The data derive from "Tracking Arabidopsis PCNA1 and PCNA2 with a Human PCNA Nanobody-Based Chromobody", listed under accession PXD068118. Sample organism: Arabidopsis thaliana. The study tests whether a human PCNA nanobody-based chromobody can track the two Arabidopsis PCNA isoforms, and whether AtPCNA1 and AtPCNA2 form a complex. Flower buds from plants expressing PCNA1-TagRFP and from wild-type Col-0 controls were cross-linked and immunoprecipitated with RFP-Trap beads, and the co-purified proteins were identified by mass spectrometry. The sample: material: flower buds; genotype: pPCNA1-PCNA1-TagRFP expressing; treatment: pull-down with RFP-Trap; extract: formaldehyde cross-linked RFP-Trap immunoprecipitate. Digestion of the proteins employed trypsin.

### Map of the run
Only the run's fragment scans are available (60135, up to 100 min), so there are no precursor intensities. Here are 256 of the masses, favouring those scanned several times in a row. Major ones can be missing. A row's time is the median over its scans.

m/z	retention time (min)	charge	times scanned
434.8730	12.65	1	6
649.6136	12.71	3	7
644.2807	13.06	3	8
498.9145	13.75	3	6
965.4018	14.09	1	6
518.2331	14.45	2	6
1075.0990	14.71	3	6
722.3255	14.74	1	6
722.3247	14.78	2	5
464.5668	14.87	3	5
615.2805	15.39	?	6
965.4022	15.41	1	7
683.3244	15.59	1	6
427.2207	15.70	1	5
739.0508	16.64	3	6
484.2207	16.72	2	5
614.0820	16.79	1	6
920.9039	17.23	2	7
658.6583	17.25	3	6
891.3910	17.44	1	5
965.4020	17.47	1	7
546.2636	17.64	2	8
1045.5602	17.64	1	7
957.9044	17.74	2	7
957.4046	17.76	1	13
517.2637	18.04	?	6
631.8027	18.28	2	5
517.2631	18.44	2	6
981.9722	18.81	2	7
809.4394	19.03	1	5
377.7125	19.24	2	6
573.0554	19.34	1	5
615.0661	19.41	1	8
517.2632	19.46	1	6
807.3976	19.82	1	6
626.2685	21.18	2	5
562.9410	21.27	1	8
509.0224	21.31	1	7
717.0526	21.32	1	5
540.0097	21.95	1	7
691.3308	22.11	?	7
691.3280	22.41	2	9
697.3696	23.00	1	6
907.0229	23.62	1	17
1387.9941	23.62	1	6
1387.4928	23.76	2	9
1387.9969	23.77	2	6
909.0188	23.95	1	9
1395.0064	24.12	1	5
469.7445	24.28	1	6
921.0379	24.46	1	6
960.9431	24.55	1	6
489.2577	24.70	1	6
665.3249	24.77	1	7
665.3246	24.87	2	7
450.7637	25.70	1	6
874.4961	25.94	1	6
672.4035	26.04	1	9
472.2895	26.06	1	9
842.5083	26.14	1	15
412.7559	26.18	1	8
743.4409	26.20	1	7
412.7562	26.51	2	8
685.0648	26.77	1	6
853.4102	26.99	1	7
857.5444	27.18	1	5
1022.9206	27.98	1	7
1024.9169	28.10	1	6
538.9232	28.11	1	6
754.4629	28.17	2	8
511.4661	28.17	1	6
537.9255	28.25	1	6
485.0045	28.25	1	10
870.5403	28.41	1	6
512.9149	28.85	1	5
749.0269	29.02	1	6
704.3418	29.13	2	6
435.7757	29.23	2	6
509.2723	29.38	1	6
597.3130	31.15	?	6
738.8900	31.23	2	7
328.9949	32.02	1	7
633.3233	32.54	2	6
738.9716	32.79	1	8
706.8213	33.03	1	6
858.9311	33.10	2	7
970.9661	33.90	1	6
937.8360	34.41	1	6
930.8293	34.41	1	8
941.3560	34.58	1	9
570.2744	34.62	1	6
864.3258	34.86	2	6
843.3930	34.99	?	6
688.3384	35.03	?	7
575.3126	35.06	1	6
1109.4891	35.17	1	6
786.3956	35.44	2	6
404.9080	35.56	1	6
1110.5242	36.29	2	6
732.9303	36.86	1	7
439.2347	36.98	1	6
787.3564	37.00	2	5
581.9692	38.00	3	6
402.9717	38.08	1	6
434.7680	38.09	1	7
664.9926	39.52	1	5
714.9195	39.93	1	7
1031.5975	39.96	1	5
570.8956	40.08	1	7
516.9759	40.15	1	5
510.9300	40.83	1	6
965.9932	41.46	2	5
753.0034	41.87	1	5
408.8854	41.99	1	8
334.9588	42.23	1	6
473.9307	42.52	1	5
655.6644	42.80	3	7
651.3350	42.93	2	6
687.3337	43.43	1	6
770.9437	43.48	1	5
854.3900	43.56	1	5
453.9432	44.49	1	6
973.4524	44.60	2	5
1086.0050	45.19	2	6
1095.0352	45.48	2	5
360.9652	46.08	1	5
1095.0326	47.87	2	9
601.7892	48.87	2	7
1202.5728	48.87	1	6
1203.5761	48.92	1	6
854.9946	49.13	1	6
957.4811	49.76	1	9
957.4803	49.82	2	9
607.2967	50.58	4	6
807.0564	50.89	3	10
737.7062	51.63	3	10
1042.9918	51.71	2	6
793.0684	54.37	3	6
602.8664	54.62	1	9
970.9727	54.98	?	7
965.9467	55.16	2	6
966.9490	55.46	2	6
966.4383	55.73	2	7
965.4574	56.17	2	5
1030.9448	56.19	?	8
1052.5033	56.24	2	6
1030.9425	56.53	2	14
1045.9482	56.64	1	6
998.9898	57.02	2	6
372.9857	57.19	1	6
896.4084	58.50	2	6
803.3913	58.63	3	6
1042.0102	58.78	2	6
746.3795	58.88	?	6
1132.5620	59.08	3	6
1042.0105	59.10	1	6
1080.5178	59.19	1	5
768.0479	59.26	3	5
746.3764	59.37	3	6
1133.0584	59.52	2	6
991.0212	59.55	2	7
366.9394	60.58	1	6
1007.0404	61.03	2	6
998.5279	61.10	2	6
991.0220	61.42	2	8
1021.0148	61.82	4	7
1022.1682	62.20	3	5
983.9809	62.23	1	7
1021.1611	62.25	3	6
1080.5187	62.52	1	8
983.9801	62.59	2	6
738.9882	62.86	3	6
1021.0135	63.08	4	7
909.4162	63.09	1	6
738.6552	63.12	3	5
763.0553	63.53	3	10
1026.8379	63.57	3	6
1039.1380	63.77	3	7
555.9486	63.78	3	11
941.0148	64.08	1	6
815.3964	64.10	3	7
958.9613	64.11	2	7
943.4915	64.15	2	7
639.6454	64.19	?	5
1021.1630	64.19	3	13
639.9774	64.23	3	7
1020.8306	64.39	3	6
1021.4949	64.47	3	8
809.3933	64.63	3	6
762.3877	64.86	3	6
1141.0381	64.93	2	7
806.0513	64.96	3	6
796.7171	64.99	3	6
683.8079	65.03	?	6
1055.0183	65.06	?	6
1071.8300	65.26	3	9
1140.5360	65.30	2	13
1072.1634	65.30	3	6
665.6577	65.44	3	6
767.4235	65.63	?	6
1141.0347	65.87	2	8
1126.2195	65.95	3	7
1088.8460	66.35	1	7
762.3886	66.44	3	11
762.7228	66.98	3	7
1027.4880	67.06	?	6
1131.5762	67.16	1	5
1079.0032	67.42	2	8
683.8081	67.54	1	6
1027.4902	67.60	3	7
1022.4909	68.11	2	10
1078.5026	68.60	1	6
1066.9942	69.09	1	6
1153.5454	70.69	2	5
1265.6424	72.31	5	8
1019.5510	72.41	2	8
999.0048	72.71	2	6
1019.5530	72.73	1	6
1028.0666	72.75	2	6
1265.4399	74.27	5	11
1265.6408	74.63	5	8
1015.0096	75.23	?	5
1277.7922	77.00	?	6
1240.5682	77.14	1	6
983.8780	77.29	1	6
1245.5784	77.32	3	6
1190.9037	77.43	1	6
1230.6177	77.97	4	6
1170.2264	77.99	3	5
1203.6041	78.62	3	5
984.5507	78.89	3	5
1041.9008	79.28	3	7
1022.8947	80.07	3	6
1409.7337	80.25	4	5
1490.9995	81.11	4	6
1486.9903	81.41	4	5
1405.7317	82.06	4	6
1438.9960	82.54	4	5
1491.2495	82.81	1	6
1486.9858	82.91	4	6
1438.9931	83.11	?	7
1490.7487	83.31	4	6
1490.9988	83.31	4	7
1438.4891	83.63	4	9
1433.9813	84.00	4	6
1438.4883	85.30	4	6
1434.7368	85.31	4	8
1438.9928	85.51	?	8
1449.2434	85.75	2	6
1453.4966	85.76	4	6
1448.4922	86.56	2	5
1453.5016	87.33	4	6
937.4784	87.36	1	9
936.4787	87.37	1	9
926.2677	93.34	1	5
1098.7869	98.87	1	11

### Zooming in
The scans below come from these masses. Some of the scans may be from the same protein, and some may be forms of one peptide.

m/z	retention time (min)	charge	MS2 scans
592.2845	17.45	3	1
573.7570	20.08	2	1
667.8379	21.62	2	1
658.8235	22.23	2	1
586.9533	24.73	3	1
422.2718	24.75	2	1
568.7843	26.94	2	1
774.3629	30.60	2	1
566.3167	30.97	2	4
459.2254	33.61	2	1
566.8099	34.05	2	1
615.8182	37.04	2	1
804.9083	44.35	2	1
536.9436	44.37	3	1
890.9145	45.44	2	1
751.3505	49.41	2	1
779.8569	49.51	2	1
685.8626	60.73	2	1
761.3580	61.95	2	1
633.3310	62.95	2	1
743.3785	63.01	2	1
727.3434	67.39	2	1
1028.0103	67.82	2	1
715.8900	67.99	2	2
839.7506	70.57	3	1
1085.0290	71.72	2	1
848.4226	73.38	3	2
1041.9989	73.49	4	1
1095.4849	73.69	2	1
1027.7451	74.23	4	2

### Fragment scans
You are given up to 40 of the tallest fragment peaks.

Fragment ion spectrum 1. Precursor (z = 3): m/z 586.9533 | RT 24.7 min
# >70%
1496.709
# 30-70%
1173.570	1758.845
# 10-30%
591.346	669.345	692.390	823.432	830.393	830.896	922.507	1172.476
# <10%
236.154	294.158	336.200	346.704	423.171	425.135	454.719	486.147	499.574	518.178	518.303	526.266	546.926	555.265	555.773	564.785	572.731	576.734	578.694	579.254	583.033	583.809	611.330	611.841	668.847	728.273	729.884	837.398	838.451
Candidate: VYC[Carbamidomethyl]N[Deamidated]GELVMTTGGTKK
Probability correct: 99%
Identified fragments:
| m/z | ion |
|---|---|
| 346.704 | y_7 2+ |
| 423.171 | b_3 |
| 499.574 | y_14 3+ |
| 518.303 | y_10 2+ |
| 591.346 | y_6 |
| 611.330 | y_12 2+ |
| 668.847 | y_13 2+ |
| 692.390 | y_7 |
| 823.432 | y_8 |
| 830.393 | y_15 2+ |
| 830.896 | y_15 2+ isotope |
| 922.507 | y_9 |
| 1496.709 | y_14 |
| 1758.845 | precursor |

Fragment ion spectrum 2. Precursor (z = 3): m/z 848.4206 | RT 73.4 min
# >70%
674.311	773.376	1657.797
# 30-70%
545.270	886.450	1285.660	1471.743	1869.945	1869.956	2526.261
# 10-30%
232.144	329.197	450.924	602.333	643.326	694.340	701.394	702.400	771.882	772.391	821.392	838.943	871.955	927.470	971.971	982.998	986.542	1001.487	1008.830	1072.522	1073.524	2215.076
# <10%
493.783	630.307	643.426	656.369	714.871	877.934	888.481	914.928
Candidate: [Delta:H(2)C(2)]-KGYNIVGNIGDQWADLVEDTPGR
Probability correct: 30%
Alternative assignments: other - 70%
Identified fragments:
| m/z | ion |
|---|---|
| 232.144 | y_2 |
| 329.197 | y_3 |
| 545.270 | y_5 |
| 602.333 | b_5 |
| 643.326 | b_12 2+ |
| 674.311 | y_6 |
| 701.394 | b_6 |
| 771.882 | b_14 2+ |
| 773.376 | y_7 |
| 886.450 | y_8 |
| 1001.487 | y_9 |
| 1072.522 | y_10 |
| 1073.524 | y_10 isotope |
| 1285.660 | b_12 |
| 1471.743 | b_13 |
| 1657.797 | b_15 |
| 1869.945 | b_17 |
| 2215.076 | b_20 |

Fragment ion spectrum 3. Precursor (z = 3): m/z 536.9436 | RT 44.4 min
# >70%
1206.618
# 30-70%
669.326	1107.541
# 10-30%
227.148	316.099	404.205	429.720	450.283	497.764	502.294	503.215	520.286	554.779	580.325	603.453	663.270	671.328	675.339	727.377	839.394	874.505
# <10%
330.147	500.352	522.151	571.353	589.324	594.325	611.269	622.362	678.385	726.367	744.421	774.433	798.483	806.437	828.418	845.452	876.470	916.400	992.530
Candidate: SALMVDADQVEKFR
Probability correct: 99%
Identified fragments:
| m/z | ion |
|---|---|
| 450.283 | y_3 |
| 669.326 | y_11 2+ |
| 678.385 | y_5 |
| 806.437 | y_6 |
| 992.530 | y_8 |
| 1107.541 | y_9 |
| 1206.618 | y_10 |

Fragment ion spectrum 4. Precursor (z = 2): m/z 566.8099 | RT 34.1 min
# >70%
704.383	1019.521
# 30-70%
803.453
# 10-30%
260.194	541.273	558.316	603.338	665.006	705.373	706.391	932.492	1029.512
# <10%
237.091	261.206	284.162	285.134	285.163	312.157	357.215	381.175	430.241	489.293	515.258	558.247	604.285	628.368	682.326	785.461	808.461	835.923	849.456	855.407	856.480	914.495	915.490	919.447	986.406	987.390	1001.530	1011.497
Candidate: LSEVTVEN[Deamidated]LK
Probability correct: 95%
Identified fragments:
| m/z | ion |
|---|---|
| 260.194 | y_2 |
| 312.157 | b_3-H2O |
| 357.215 | y_3-H2O |
| 603.338 | y_5 |
| 704.383 | y_6 |
| 803.453 | y_7 |
| 855.407 | b_8-H2O |
| 914.495 | y_8-H2O |
| 932.492 | y_8 |
| 1001.530 | y_9-H2O |
| 1019.521 | y_9 |

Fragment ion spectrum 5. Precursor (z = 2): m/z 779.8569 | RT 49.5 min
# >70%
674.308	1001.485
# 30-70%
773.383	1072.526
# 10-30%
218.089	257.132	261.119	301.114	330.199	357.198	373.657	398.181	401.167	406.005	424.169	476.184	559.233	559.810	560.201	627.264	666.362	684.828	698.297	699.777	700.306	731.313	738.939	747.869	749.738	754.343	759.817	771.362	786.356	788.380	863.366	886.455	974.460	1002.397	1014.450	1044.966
Candidate: GDQWADLVEDTPGR
Probability correct: 99%
Identified fragments:
| m/z | ion |
|---|---|
| 301.114 | b_3 |
| 674.308 | y_6 |
| 684.828 | y_12-H2O 2+ |
| 773.383 | y_7 |
| 886.455 | y_8 |
| 1001.485 | y_9 |
| 1014.450 | b_9 |
| 1072.526 | y_10 |

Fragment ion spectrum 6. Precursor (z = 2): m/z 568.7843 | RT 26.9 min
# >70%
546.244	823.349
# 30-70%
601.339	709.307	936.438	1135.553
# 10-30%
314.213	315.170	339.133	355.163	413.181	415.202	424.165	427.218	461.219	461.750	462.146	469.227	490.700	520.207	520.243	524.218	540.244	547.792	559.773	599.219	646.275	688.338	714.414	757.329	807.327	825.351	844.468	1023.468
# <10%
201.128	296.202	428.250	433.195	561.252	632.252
Candidate: LSINYPNC[Carbamidomethyl]R
Probability correct: 99%
Identified fragments:
| m/z | ion |
|---|---|
| 296.202 | b_3-H2O |
| 314.213 | b_3 |
| 355.163 | y_5 2+ |
| 428.250 | b_4 |
| 546.244 | y_4 |
| 559.773 | precursor-H2O 2+ |
| 709.307 | y_5 |
| 823.349 | y_6 |
| 936.438 | y_7 |
| 1023.468 | y_8 |

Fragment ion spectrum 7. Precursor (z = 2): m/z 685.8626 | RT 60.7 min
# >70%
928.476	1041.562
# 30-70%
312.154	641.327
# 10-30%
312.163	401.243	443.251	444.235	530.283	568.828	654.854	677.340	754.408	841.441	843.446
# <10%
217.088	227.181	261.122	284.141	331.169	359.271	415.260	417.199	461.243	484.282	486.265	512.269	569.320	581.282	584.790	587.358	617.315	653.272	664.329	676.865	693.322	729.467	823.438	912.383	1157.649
Candidate: DTLLSSIPYYAK
Probability correct: 90%
Identified fragments:
| m/z | ion |
|---|---|
| 261.122 | internal PY |
| 312.154 | b_3-H2O |
| 443.251 | b_4 |
| 512.269 | b_5-H2O |
| 530.283 | b_5 |
| 568.828 | y_10-H2O 2+ |
| 569.320 | y_10-NH3 2+ |
| 617.315 | b_6 |
| 641.327 | y_5 |
| 676.865 | precursor-H2O 2+ |
| 677.340 | precursor-NH3 2+ |
| 754.408 | y_6 |
| 823.438 | y_7-H2O |
| 841.441 | y_7 |
| 928.476 | y_8 |
| 1041.562 | y_9 |

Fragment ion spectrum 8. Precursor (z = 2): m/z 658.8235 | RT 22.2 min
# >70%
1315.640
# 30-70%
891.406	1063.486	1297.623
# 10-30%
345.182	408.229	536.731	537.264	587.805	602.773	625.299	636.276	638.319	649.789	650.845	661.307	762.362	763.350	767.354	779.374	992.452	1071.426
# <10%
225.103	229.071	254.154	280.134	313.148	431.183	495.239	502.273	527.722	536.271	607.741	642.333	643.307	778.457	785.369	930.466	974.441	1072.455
Candidate: [Delta:H(2)C(2)]-VGAATETELEDR
Probability correct: 85%
Alternative assignments: other - 15%
Identified fragments:
| m/z | ion |
|---|---|
| 254.154 | b_3 |
| 408.229 | b_5-H2O |
| 537.264 | b_6-H2O |
| 638.319 | b_7-H2O |
| 643.307 | y_5-H2O |
| 661.307 | y_5 |
| 762.362 | y_6 |
| 767.354 | b_8-H2O |
| 785.369 | b_8 |
| 891.406 | y_7 |
| 974.441 | y_8-H2O |
| 992.452 | y_8 |
| 1063.486 | y_9 |

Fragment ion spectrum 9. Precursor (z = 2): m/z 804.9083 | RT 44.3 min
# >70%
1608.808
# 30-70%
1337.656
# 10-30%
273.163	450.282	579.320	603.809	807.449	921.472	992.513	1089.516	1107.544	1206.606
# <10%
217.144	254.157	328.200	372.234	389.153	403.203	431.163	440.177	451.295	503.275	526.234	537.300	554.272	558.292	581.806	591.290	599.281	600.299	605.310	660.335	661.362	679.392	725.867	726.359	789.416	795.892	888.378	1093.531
The same neutral mass as scan 3, at another charge and at about the same time. The peaks in common include that scan's y_3, y_8, y_9 and y_10.
Candidate: SALMVDADQVEKFR
Probability correct: 99%
Identified fragments:
| m/z | ion |
|---|---|
| 403.203 | b_4 |
| 450.282 | y_3 |
| 554.272 | y_9 2+ |
| 579.320 | y_4 |
| 599.281 | b_6-H2O |
| 603.809 | y_10 2+ |
| 660.335 | y_11-H2O 2+ |
| 661.362 | y_5-NH3 |
| 725.867 | y_12 2+ |
| 789.416 | y_6-NH3 |
| 795.892 | precursor-H2O 2+ |
| 921.472 | y_7 |
| 992.513 | y_8 |
| 1089.516 | y_9-H2O |
| 1107.544 | y_9 |
| 1206.606 | y_10 |
| 1337.656 | y_11 |
| 1608.808 | precursor |

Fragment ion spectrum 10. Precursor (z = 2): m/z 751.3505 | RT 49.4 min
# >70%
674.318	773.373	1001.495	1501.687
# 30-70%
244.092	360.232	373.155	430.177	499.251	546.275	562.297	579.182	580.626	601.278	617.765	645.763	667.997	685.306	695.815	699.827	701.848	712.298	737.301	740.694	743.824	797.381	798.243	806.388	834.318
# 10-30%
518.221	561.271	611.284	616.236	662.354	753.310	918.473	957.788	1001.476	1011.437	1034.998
Compared with scan 5, the neutral mass is about 57.01 Da lighter. The peaks in common include scan 5's y_6, y_7 and y_9.
Candidate: DQWADLVEDTPGR
Probability correct: 99%
Identified fragments:
| m/z | ion |
|---|---|
| 244.092 | b_2 |
| 430.177 | b_3 |
| 616.236 | b_5 |
| 674.318 | y_6 |
| 712.298 | b_6-NH3 |
| 773.373 | y_7 |
| 1001.495 | y_9 |
| 1501.687 | precursor |

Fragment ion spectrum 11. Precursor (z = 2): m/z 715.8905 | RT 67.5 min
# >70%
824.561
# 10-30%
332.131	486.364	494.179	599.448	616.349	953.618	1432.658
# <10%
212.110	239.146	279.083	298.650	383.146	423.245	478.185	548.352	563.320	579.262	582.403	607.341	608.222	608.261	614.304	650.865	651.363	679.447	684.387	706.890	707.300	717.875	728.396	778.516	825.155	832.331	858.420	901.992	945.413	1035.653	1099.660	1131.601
Candidate: [Acetyl]-ASMM[Oxidation]QPQIILLK
Probability correct: 90%
Identified fragments:
| m/z | ion |
|---|---|
| 279.083 | internal MM[Oxidation] |
| 332.131 | b_3 |
| 486.364 | y_4 |
| 599.448 | y_5 |
| 607.341 | y_10-NH3 2+ |
| 706.890 | precursor-H2O 2+ |
| 824.561 | y_7 |
| 832.331 | b_7 |
| 945.413 | b_8 |
| 1035.653 | y_9-CH4SO |
| 1099.660 | y_9 |

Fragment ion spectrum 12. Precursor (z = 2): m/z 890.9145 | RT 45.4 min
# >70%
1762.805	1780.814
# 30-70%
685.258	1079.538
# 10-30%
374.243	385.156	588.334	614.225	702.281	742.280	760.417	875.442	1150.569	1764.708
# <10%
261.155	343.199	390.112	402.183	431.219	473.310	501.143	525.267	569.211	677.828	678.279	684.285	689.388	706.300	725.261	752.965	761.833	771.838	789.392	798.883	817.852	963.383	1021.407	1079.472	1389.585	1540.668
Candidate: QLC[Carbamidomethyl]DNAGFDATDVLNK
Probability correct: 99%
Identified fragments:
| m/z | ion |
|---|---|
| 261.155 | y_2 |
| 374.243 | y_3 |
| 385.156 | b_3-NH3 |
| 402.183 | b_3 |
| 473.310 | y_4 |
| 588.334 | y_5 |
| 614.225 | b_5-NH3 |
| 684.285 | b_6-H2O |
| 685.258 | b_6-NH3 |
| 689.388 | y_6 |
| 702.281 | b_6 |
| 742.280 | b_7-NH3 |
| 760.417 | y_7 |
| 761.833 | y_14-NH3 2+ |
| 875.442 | y_8 |
| 1021.407 | b_9 |
| 1079.538 | y_10 |
| 1150.569 | y_11 |
| 1389.585 | b_13-H2O |
| 1780.814 | precursor |

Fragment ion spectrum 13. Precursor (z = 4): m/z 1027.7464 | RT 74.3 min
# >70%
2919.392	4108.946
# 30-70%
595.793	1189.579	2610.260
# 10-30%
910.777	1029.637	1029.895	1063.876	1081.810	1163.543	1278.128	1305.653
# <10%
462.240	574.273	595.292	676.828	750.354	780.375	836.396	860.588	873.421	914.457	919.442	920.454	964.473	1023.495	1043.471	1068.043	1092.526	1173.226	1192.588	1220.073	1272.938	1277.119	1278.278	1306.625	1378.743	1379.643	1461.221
Candidate: VYTMGPPREELSSRSVSLTCMINGFYPSDISVEWEK
Probability correct: 60%
Alternative assignments: other - 40%
Identified fragments:
| m/z | ion |
|---|---|
| 462.240 | y_3 |
| 595.292 | y_10 2+ |
| 676.828 | y_11 2+ |
| 750.354 | y_12 2+ |
| 873.421 | y_7-NH3 |
| 919.442 | b_25 3+ |
| 1023.495 | precursor-NH3 4+ |
| 1092.526 | y_9 |
| 1173.226 | b_32 3+ |
| 1189.579 | y_10 |
| 1278.278 | b_34 3+ |
| 2919.392 | b_26 |

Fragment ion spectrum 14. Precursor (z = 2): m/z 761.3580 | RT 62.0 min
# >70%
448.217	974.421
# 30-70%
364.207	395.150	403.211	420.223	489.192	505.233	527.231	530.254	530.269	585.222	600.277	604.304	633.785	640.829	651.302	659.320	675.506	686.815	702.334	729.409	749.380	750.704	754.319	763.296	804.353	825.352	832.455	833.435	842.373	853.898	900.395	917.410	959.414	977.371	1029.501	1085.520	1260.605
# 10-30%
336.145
Candidate: GYNIVGNIGDQWAD
Probability correct: 55%
Alternative assignments: other - 45%
Identified fragments:
| m/z | ion |
|---|---|
| 420.223 | a_4 |
| 448.217 | b_4 |
| 530.254 | b_5-NH3 |
| 604.304 | b_6 |
| 804.353 | y_7 |
| 900.395 | y_8-H2O |

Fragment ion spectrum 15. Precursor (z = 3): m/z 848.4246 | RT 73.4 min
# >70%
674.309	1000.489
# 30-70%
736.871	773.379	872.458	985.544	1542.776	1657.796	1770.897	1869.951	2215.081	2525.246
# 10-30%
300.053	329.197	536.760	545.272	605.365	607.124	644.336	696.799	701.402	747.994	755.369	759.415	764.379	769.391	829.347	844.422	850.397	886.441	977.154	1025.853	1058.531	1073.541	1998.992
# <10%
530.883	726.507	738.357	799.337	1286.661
Candidate: unassigned

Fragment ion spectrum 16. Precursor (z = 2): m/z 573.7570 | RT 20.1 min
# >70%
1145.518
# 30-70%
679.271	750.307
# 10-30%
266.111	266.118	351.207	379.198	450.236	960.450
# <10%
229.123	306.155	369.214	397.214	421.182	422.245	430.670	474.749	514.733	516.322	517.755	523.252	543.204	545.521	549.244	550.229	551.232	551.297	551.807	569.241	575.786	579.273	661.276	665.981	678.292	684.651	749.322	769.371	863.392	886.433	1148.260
Candidate: EGPLAEEN[Deamidated]MR
Probability correct: 98%
Identified fragments:
| m/z | ion |
|---|---|
| 266.111 | b_3-H2O |
| 306.155 | y_2 |
| 369.214 | a_4 |
| 379.198 | b_4-H2O |
| 397.214 | b_4 |
| 421.182 | y_3 |
| 450.236 | b_5-H2O |
| 550.229 | y_4 |
| 579.273 | b_6-H2O |
| 679.271 | y_5 |
| 750.307 | y_6 |
| 863.392 | y_7 |
| 960.450 | y_8 |

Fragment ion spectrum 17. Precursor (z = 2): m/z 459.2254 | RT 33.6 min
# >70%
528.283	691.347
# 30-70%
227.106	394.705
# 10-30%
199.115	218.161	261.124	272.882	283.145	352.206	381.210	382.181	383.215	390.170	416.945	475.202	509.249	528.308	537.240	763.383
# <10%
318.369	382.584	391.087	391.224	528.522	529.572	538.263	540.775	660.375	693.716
Candidate: [Delta:H(2)C(2)]-EAYFYAK
Probability correct: 80%
Alternative assignments: other - 20%
Identified fragments:
| m/z | ion |
|---|---|
| 227.106 | b_2 |
| 381.210 | y_3 |
| 382.181 | internal AYF |
| 390.170 | b_3 |
| 528.283 | y_4 |
| 537.240 | b_4 |
| 691.347 | y_5 |

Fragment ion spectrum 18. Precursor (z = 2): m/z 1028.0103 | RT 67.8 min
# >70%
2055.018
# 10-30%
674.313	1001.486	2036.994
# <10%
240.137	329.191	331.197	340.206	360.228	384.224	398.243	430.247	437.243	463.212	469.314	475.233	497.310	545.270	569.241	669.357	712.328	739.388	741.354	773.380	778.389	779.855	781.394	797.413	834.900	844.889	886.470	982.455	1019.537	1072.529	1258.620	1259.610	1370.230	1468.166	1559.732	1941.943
Against scan 5, this peptide measures about 496.31 Da heavier. Shared peaks include scan 5's y_6, y_7, y_8, y_9 and y_10. Shifted by that mass: that scan's b_3 to 797.413 (b_8 here).
Candidate: IVGNIGDQWADLVEDTPGR
Probability correct: 99%
Identified fragments:
| m/z | ion |
|---|---|
| 329.191 | y_3 |
| 384.224 | b_4 |
| 430.247 | y_4 |
| 469.314 | a_5 |
| 497.310 | b_5 |
| 545.270 | y_5 |
| 669.357 | b_7 |
| 674.313 | y_6 |
| 773.380 | y_7 |
| 779.855 | y_14 2+ |
| 797.413 | b_8 |
| 886.470 | y_8 |
| 1001.486 | y_9 |
| 1072.529 | y_10 |
| 1258.620 | y_11 |
| 1941.943 | y_18 |
| 2055.018 | precursor |

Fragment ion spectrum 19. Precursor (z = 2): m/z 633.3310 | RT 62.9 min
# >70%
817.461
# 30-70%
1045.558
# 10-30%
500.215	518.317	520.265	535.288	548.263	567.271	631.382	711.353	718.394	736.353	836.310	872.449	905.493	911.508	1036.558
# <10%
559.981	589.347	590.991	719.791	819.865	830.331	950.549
Candidate: YGDLVEAVIMR
Probability correct: 99%
Identified fragments:
| m/z | ion |
|---|---|
| 518.317 | y_4 |
| 548.263 | b_5 |
| 589.347 | y_5 |
| 718.394 | y_6 |
| 817.461 | y_7 |
| 1045.558 | y_9 |

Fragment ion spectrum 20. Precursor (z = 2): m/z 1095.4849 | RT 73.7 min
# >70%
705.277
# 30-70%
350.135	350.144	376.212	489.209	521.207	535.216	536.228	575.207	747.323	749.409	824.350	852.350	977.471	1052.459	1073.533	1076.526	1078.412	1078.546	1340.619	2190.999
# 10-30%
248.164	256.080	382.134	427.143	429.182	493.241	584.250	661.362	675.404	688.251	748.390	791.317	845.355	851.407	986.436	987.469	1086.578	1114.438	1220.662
Candidate: [Acetyl]-ASFDGQGFMMVDNSWVQTK
Probability correct: 90%
Identified fragments:
| m/z | ion |
|---|---|
| 248.164 | y_2 |
| 350.135 | internal SFD |
| 376.212 | y_3 |
| 661.362 | y_5 |
| 688.251 | b_7-NH3 |
| 705.277 | b_7 |
| 748.390 | y_6 |
| 824.350 | a_8 |
| 852.350 | b_8 |
| 977.471 | y_8 |
| 986.436 | y_17-H2O 2+ |
| 1076.526 | y_9 |
| 1114.438 | b_10 |

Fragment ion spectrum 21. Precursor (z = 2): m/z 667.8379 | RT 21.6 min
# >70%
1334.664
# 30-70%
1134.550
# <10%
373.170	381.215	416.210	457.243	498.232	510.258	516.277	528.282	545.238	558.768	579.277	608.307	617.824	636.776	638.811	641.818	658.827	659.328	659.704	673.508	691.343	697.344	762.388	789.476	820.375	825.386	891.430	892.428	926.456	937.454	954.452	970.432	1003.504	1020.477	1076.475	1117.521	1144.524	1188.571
Candidate: TVN[Deamidated]KEAYFYAK
Probability correct: 98%
Identified fragments:
| m/z | ion |
|---|---|
| 373.170 | internal N[Deamidated]KE |
| 381.215 | y_3 |
| 510.258 | y_8 2+ |
| 528.282 | y_4 |
| 545.238 | internal AYFY |
| 558.768 | y_9-H2O 2+ |
| 608.307 | y_10-H2O 2+ |
| 658.827 | precursor-H2O 2+ |
| 659.328 | precursor-NH3 2+ |
| 691.343 | y_5 |
| 762.388 | y_6 |
| 891.430 | y_7 |
| 954.452 | b_8 |
| 1117.521 | b_9 |
| 1134.550 | y_9 |
| 1188.571 | b_10 |
| 1334.664 | precursor |

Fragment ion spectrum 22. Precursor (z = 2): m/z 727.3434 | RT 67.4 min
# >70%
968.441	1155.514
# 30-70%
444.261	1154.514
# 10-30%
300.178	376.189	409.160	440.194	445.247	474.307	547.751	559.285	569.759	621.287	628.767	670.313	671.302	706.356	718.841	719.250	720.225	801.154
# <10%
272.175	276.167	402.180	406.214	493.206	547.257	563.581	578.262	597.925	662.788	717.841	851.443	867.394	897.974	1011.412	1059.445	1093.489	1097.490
Candidate: LWGEN[Deamidated]FFDPATR
Probability correct: 95%
Identified fragments:
| m/z | ion |
|---|---|
| 272.175 | a_2 |
| 276.167 | y_2 |
| 444.261 | y_4 |
| 559.285 | y_5 |
| 706.356 | y_6 |
| 968.441 | y_8 |
| 1097.490 | y_9 |
| 1154.514 | y_10 |

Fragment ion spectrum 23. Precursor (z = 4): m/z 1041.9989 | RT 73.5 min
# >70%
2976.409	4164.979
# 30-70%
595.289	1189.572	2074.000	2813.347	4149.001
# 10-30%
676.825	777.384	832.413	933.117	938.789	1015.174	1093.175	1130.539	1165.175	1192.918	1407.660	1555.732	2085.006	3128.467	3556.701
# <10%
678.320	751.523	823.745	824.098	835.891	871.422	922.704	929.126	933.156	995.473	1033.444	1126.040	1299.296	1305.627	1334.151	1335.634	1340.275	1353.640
Candidate: VYTMGPPREELSSRSVSLTC[Carbamidomethyl]MINGFYPSDISVEWEK
Probability correct: 60%
Alternative assignments: other - 40%
Identified fragments:
| m/z | ion |
|---|---|
| 595.289 | y_10 2+ |
| 676.825 | y_11 2+ |
| 777.384 | y_6 |
| 832.413 | b_22 3+ |
| 835.891 | y_14 2+ |
| 1126.040 | b_20 2+ |
| 1189.572 | y_10 |
| 1335.634 | y_11-NH3 |
| 1340.275 | b_35 3+ |
| 2074.000 | b_19-NH3 |
| 2813.347 | b_25 |
| 2976.409 | b_26 |
| 3556.701 | b_32-H2O |
| 4164.979 | precursor |

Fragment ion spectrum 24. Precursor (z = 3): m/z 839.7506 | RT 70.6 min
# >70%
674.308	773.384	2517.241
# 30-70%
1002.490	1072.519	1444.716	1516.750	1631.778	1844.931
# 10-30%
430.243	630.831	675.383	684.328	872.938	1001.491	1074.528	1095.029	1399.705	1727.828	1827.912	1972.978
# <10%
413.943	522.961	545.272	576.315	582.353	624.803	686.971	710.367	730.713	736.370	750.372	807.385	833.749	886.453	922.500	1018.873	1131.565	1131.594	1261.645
Compared with scan 18, the neutral mass is about 462.22 Da heavier. The peaks in common include that scan's y_4, y_5, y_6, y_7, y_8, y_9 and y_10. Moved by the same mass: scan 18's b_7 to 1131.565 (b_11 here).
Candidate: KGYNIVGNIGDQWADLVEDTPGR
Probability correct: 99%
Identified fragments:
| m/z | ion |
|---|---|
| 430.243 | y_4 |
| 545.272 | y_5 |
| 576.315 | b_5 |
| 674.308 | y_6 |
| 675.383 | b_6 |
| 750.372 | b_14-NH3 2+ |
| 773.384 | y_7 |
| 807.385 | b_15-H2O 2+ |
| 833.749 | precursor-H2O 3+ |
| 872.938 | b_16 2+ |
| 886.453 | y_8 |
| 1001.491 | y_9 |
| 1002.490 | y_9 isotope |
| 1072.519 | y_10 |
| 1095.029 | b_20 2+ |
| 1131.565 | b_11 |
| 1516.750 | b_14 |
| 1631.778 | b_15 |
| 1727.828 | b_16-NH3 |
| 1972.978 | b_18 |
| 2517.241 | precursor |

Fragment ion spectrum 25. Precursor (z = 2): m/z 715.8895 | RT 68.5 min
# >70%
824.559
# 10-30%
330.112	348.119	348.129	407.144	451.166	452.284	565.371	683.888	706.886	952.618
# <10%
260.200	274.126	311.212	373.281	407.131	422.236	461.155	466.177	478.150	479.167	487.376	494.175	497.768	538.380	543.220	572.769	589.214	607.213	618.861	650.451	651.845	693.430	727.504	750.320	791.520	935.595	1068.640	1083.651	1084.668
Candidate: [Acetyl]-ASM[Oxidation]MQPQIILLK
Probability correct: 99%
Identified fragments:
| m/z | ion |
|---|---|
| 260.200 | y_2 |
| 330.112 | b_3-H2O |
| 348.119 | b_3 |
| 373.281 | y_3 |
| 407.144 | internal M[Oxidation]MQ |
| 451.166 | a_4 |
| 452.284 | internal PQII |
| 461.155 | b_4-H2O |
| 479.167 | b_4 |
| 494.175 | internal SM[Oxidation]MQ |
| 543.220 | b_5-CH4SO |
| 565.371 | internal PQIIL |
| 589.214 | b_5-H2O |
| 607.213 | b_5 |
| 683.888 | precursor-CH4SO 2+ |
| 706.886 | precursor-H2O 2+ |
| 727.504 | y_6 |
| 824.559 | y_7 |
| 935.595 | y_8-NH3 |
| 952.618 | y_8 |
| 1083.651 | y_9 |

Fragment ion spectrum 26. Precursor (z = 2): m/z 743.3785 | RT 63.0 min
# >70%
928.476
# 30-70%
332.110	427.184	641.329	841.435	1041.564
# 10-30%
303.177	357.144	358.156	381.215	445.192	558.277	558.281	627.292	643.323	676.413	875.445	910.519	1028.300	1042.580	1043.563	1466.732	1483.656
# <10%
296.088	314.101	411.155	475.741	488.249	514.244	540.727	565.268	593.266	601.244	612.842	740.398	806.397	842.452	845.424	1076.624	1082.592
Against scan 7, the neutral mass is about 115.03 Da heavier. Recurring here: that scan's y_5, y_8 and y_9. Shifted by that mass: that scan's b_4 to 558.277 (b_5 here).
Candidate: DDTLLSSIPYYAK
Probability correct: 99%
Identified fragments:
| m/z | ion |
|---|---|
| 314.101 | b_3-H2O |
| 332.110 | b_3 |
| 381.215 | y_3 |
| 427.184 | b_4-H2O |
| 445.192 | b_4 |
| 558.277 | b_5 |
| 627.292 | b_6-H2O |
| 641.329 | y_5 |
| 845.424 | b_8 |
| 928.476 | y_8 |
| 1041.564 | y_9 |

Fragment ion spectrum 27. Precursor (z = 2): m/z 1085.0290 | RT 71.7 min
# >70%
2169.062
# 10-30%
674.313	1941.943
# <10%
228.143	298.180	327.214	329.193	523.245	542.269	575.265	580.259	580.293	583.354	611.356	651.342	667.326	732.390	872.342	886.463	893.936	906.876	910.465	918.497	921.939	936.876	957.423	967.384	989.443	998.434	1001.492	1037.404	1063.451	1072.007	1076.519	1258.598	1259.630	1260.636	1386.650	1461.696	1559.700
Compared with scan 18, this peptide measures about 114.04 Da heavier. Shared peaks include scan 18's y_3, y_6, y_8, y_9, y_11 and y_18. Moved by the same mass: that scan's b_5 to 611.356 (b_6 here).
Candidate: NIVGNIGDQWADLVEDTPGR
Probability correct: 90%
Identified fragments:
| m/z | ion |
|---|---|
| 329.193 | y_3 |
| 583.354 | a_6 |
| 611.356 | b_6 |
| 651.342 | b_7-NH3 |
| 674.313 | y_6 |
| 886.463 | y_8 |
| 921.939 | y_17 2+ |
| 1001.492 | y_9 |
| 1076.519 | precursor-NH3 2+ |
| 1258.598 | y_11 |
| 1386.650 | y_12 |
| 1941.943 | y_18 |
| 2169.062 | precursor |

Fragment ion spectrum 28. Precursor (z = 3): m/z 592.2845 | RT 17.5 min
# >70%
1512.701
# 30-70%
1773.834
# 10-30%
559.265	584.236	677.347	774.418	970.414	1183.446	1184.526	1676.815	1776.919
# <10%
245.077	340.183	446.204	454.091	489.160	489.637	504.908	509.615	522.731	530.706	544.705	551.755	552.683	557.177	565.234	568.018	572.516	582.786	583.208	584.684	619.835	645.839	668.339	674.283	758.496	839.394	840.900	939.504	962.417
Candidate: unassigned

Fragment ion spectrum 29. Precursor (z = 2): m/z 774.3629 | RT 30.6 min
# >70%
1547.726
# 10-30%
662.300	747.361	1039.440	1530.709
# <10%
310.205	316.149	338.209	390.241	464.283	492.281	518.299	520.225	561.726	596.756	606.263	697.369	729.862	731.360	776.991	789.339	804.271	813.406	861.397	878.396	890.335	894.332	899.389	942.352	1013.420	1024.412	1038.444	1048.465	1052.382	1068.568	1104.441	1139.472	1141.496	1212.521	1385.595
Candidate: [Gln->pyro-Glu]-QIIATC[Carbamidomethyl]MNDQKDK
Probability correct: 99%
Identified fragments:
| m/z | ion |
|---|---|
| 338.209 | b_3 |
| 390.241 | y_3 |
| 492.281 | b_5-H2O |
| 518.299 | y_4 |
| 561.726 | y_9-NH3 2+ |
| 596.756 | y_10-H2O 2+ |
| 662.300 | y_11 2+ |
| 747.361 | y_6 |
| 878.396 | y_7 |
| 1013.420 | b_9-NH3 |
| 1038.444 | y_8 |
| 1139.472 | y_9 |
| 1547.726 | precursor |

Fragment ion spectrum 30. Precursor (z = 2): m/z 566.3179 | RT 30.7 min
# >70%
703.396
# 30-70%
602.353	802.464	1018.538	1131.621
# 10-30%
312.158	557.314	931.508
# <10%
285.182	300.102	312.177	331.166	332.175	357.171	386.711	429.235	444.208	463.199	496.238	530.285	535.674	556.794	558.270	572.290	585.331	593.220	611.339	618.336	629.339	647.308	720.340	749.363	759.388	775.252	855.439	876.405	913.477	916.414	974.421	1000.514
Against scan 4, the neutral mass is about 0.98 Da lighter. Shifted by that mass: scan 4's y_5 to 602.353, y_6 to 703.396, y_7 to 802.464, y_8 to 931.508, y_9 to 1018.538.
Candidate: LSEVTVENLK
Probability correct: 99%
Identified fragments:
| m/z | ion |
|---|---|
| 312.158 | b_3-H2O |
| 429.235 | b_4 |
| 444.208 | internal TVEN |
| 530.285 | b_5 |
| 557.314 | precursor-H2O 2+ |
| 585.331 | y_5-NH3 |
| 602.353 | y_5 |
| 611.339 | b_6-H2O |
| 629.339 | b_6 |
| 703.396 | y_6 |
| 802.464 | y_7 |
| 931.508 | y_8 |
| 1000.514 | y_9-H2O |
| 1018.538 | y_9 |
| 1131.621 | precursor |

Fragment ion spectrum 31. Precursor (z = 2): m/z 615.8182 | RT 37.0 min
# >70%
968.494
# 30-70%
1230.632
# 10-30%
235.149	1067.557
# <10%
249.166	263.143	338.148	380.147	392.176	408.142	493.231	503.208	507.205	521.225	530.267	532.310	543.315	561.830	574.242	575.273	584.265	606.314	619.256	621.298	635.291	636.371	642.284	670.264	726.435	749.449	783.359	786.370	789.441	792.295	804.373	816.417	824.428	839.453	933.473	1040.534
Candidate: YVEDYLITSK
Probability correct: 99%
Identified fragments:
| m/z | ion |
|---|---|
| 263.143 | b_2 |
| 392.176 | b_3 |
| 408.142 | internal EDY |
| 507.205 | b_4 |
| 521.225 | internal EDYL |
| 670.264 | b_5 |
| 783.359 | b_6 |
| 839.453 | y_7 |
| 968.494 | y_8 |
| 1067.557 | y_9 |

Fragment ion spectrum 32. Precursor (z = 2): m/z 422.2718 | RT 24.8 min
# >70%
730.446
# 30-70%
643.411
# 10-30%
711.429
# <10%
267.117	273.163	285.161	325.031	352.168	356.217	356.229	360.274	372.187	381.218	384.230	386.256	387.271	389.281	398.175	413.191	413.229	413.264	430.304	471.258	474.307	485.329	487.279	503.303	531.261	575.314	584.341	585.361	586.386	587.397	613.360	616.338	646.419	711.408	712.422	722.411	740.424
Candidate: LSGGVAVIK
Probability correct: 35%
Alternative assignments: LSGGVAVLK - 35%; other - 30%
Identified fragments, taking the likeliest candidate:
| m/z | ion |
|---|---|
| 413.264 | precursor-H2O 2+ |
| 430.304 | y_4 |
| 584.341 | b_7 |
| 586.386 | y_6 |
| 643.411 | y_7 |
| 712.422 | y_8-H2O |
| 730.446 | y_8 |

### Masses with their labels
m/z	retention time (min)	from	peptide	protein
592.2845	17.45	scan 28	unassigned	-
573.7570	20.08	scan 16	EGPLAEEN[Deamidated]MR	LOS1
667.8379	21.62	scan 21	TVN[Deamidated]KEAYFYAK	VSP1
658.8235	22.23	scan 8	[Delta:H(2)C(2)]-VGAATETELEDR	CPN60A1
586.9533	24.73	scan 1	VYC[Carbamidomethyl]N[Deamidated]GELVMTTGGTKK	RPL31
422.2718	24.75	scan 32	LSGGVAVIK (only a guess)	CPN60A1 (or a close relative), if the peptide is right
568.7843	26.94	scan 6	LSINYPNC[Carbamidomethyl]R	VSP1
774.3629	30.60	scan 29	[Gln->pyro-Glu]-QIIATC[Carbamidomethyl]MNDQKDK	LOS1
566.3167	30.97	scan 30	LSEVTVENLK	VSP1
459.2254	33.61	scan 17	[Delta:H(2)C(2)]-EAYFYAK (uncertain)	VSP1 (or a close relative), if the peptide is right
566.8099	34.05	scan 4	LSEVTVEN[Deamidated]LK	VSP1
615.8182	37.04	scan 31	YVEDYLITSK	VSP1 (or a close relative)
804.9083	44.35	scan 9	SALMVDADQVEKFR	RPL31
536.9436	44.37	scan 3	SALMVDADQVEKFR	RPL31
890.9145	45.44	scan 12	QLC[Carbamidomethyl]DNAGFDATDVLNK	CCT7
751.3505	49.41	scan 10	DQWADLVEDTPGR	VSP1 (or a close relative)
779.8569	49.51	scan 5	GDQWADLVEDTPGR	VSP1 (or a close relative)
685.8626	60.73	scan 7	DTLLSSIPYYAK	VSP1 (or a close relative)
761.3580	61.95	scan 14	GYNIVGNIGDQWAD (uncertain)	VSP1 (or a close relative), if the peptide is right
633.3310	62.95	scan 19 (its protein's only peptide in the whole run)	YGDLVEAVIMR	HnRNP-like protein (Q9SU99) (rests on one peptide)
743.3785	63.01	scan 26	DDTLLSSIPYYAK	VSP1 (or a close relative)
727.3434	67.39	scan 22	LWGEN[Deamidated]FFDPATR	LOS1
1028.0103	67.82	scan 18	IVGNIGDQWADLVEDTPGR	VSP1 (or a close relative)
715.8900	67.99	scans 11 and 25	[Acetyl]-ASM[Oxidation]MQPQIILLK	CCT7
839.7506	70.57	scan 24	KGYNIVGNIGDQWADLVEDTPGR	VSP1 (or a close relative)
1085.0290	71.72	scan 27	NIVGNIGDQWADLVEDTPGR	VSP1 (or a close relative)
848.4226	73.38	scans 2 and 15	[Delta:H(2)C(2)]-KGYNIVGNIGDQWADLVEDTPGR (only a guess)	VSP1 (or a close relative), if the peptide is right
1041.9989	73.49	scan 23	VYTMGPPREELSSRSVSLTC[Carbamidomethyl]MINGFYPSDISVEWEK (uncertain)	-
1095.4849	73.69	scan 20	[Acetyl]-ASFDGQGFMMVDNSWVQTK	RICE1
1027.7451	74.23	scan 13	VYTMGPPREELSSRSVSLTCMINGFYPSDISVEWEK (uncertain)	-

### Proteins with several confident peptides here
- Scans 1, 3 and 9: 2 peptides of Large ribosomal subunit protein bL31c (RPL31, Q9FWS4). These scans cover residues 63-78 and 97-110 of its 144 residues.
- Scans 4, 5, 6, 7, 10, 18, 21, 24, 26, 27, 30 and 31: 11 peptides of Vegetative storage protein 1 (VSP1, O49195). These scans cover residues 50-58, 82-91, 99-109, 126-138, 191-200 and 235-257 of its 270 residues. 8 of the peptides could also come from a close relative. Scans 2, 14 and 17 may belong here too.
- Scans 11, 12 and 25: 2 peptides of T-complex protein 1 subunit eta (CCT7, Q9SF16). These scans cover residues 2-13 and 451-466 of its 557 residues.
- Scans 16, 22 and 29: 3 peptides of Elongation factor 2 (LOS1, Q9ASR1). These scans cover residues 244-255, 281-293 and 674-683 of its 843 residues.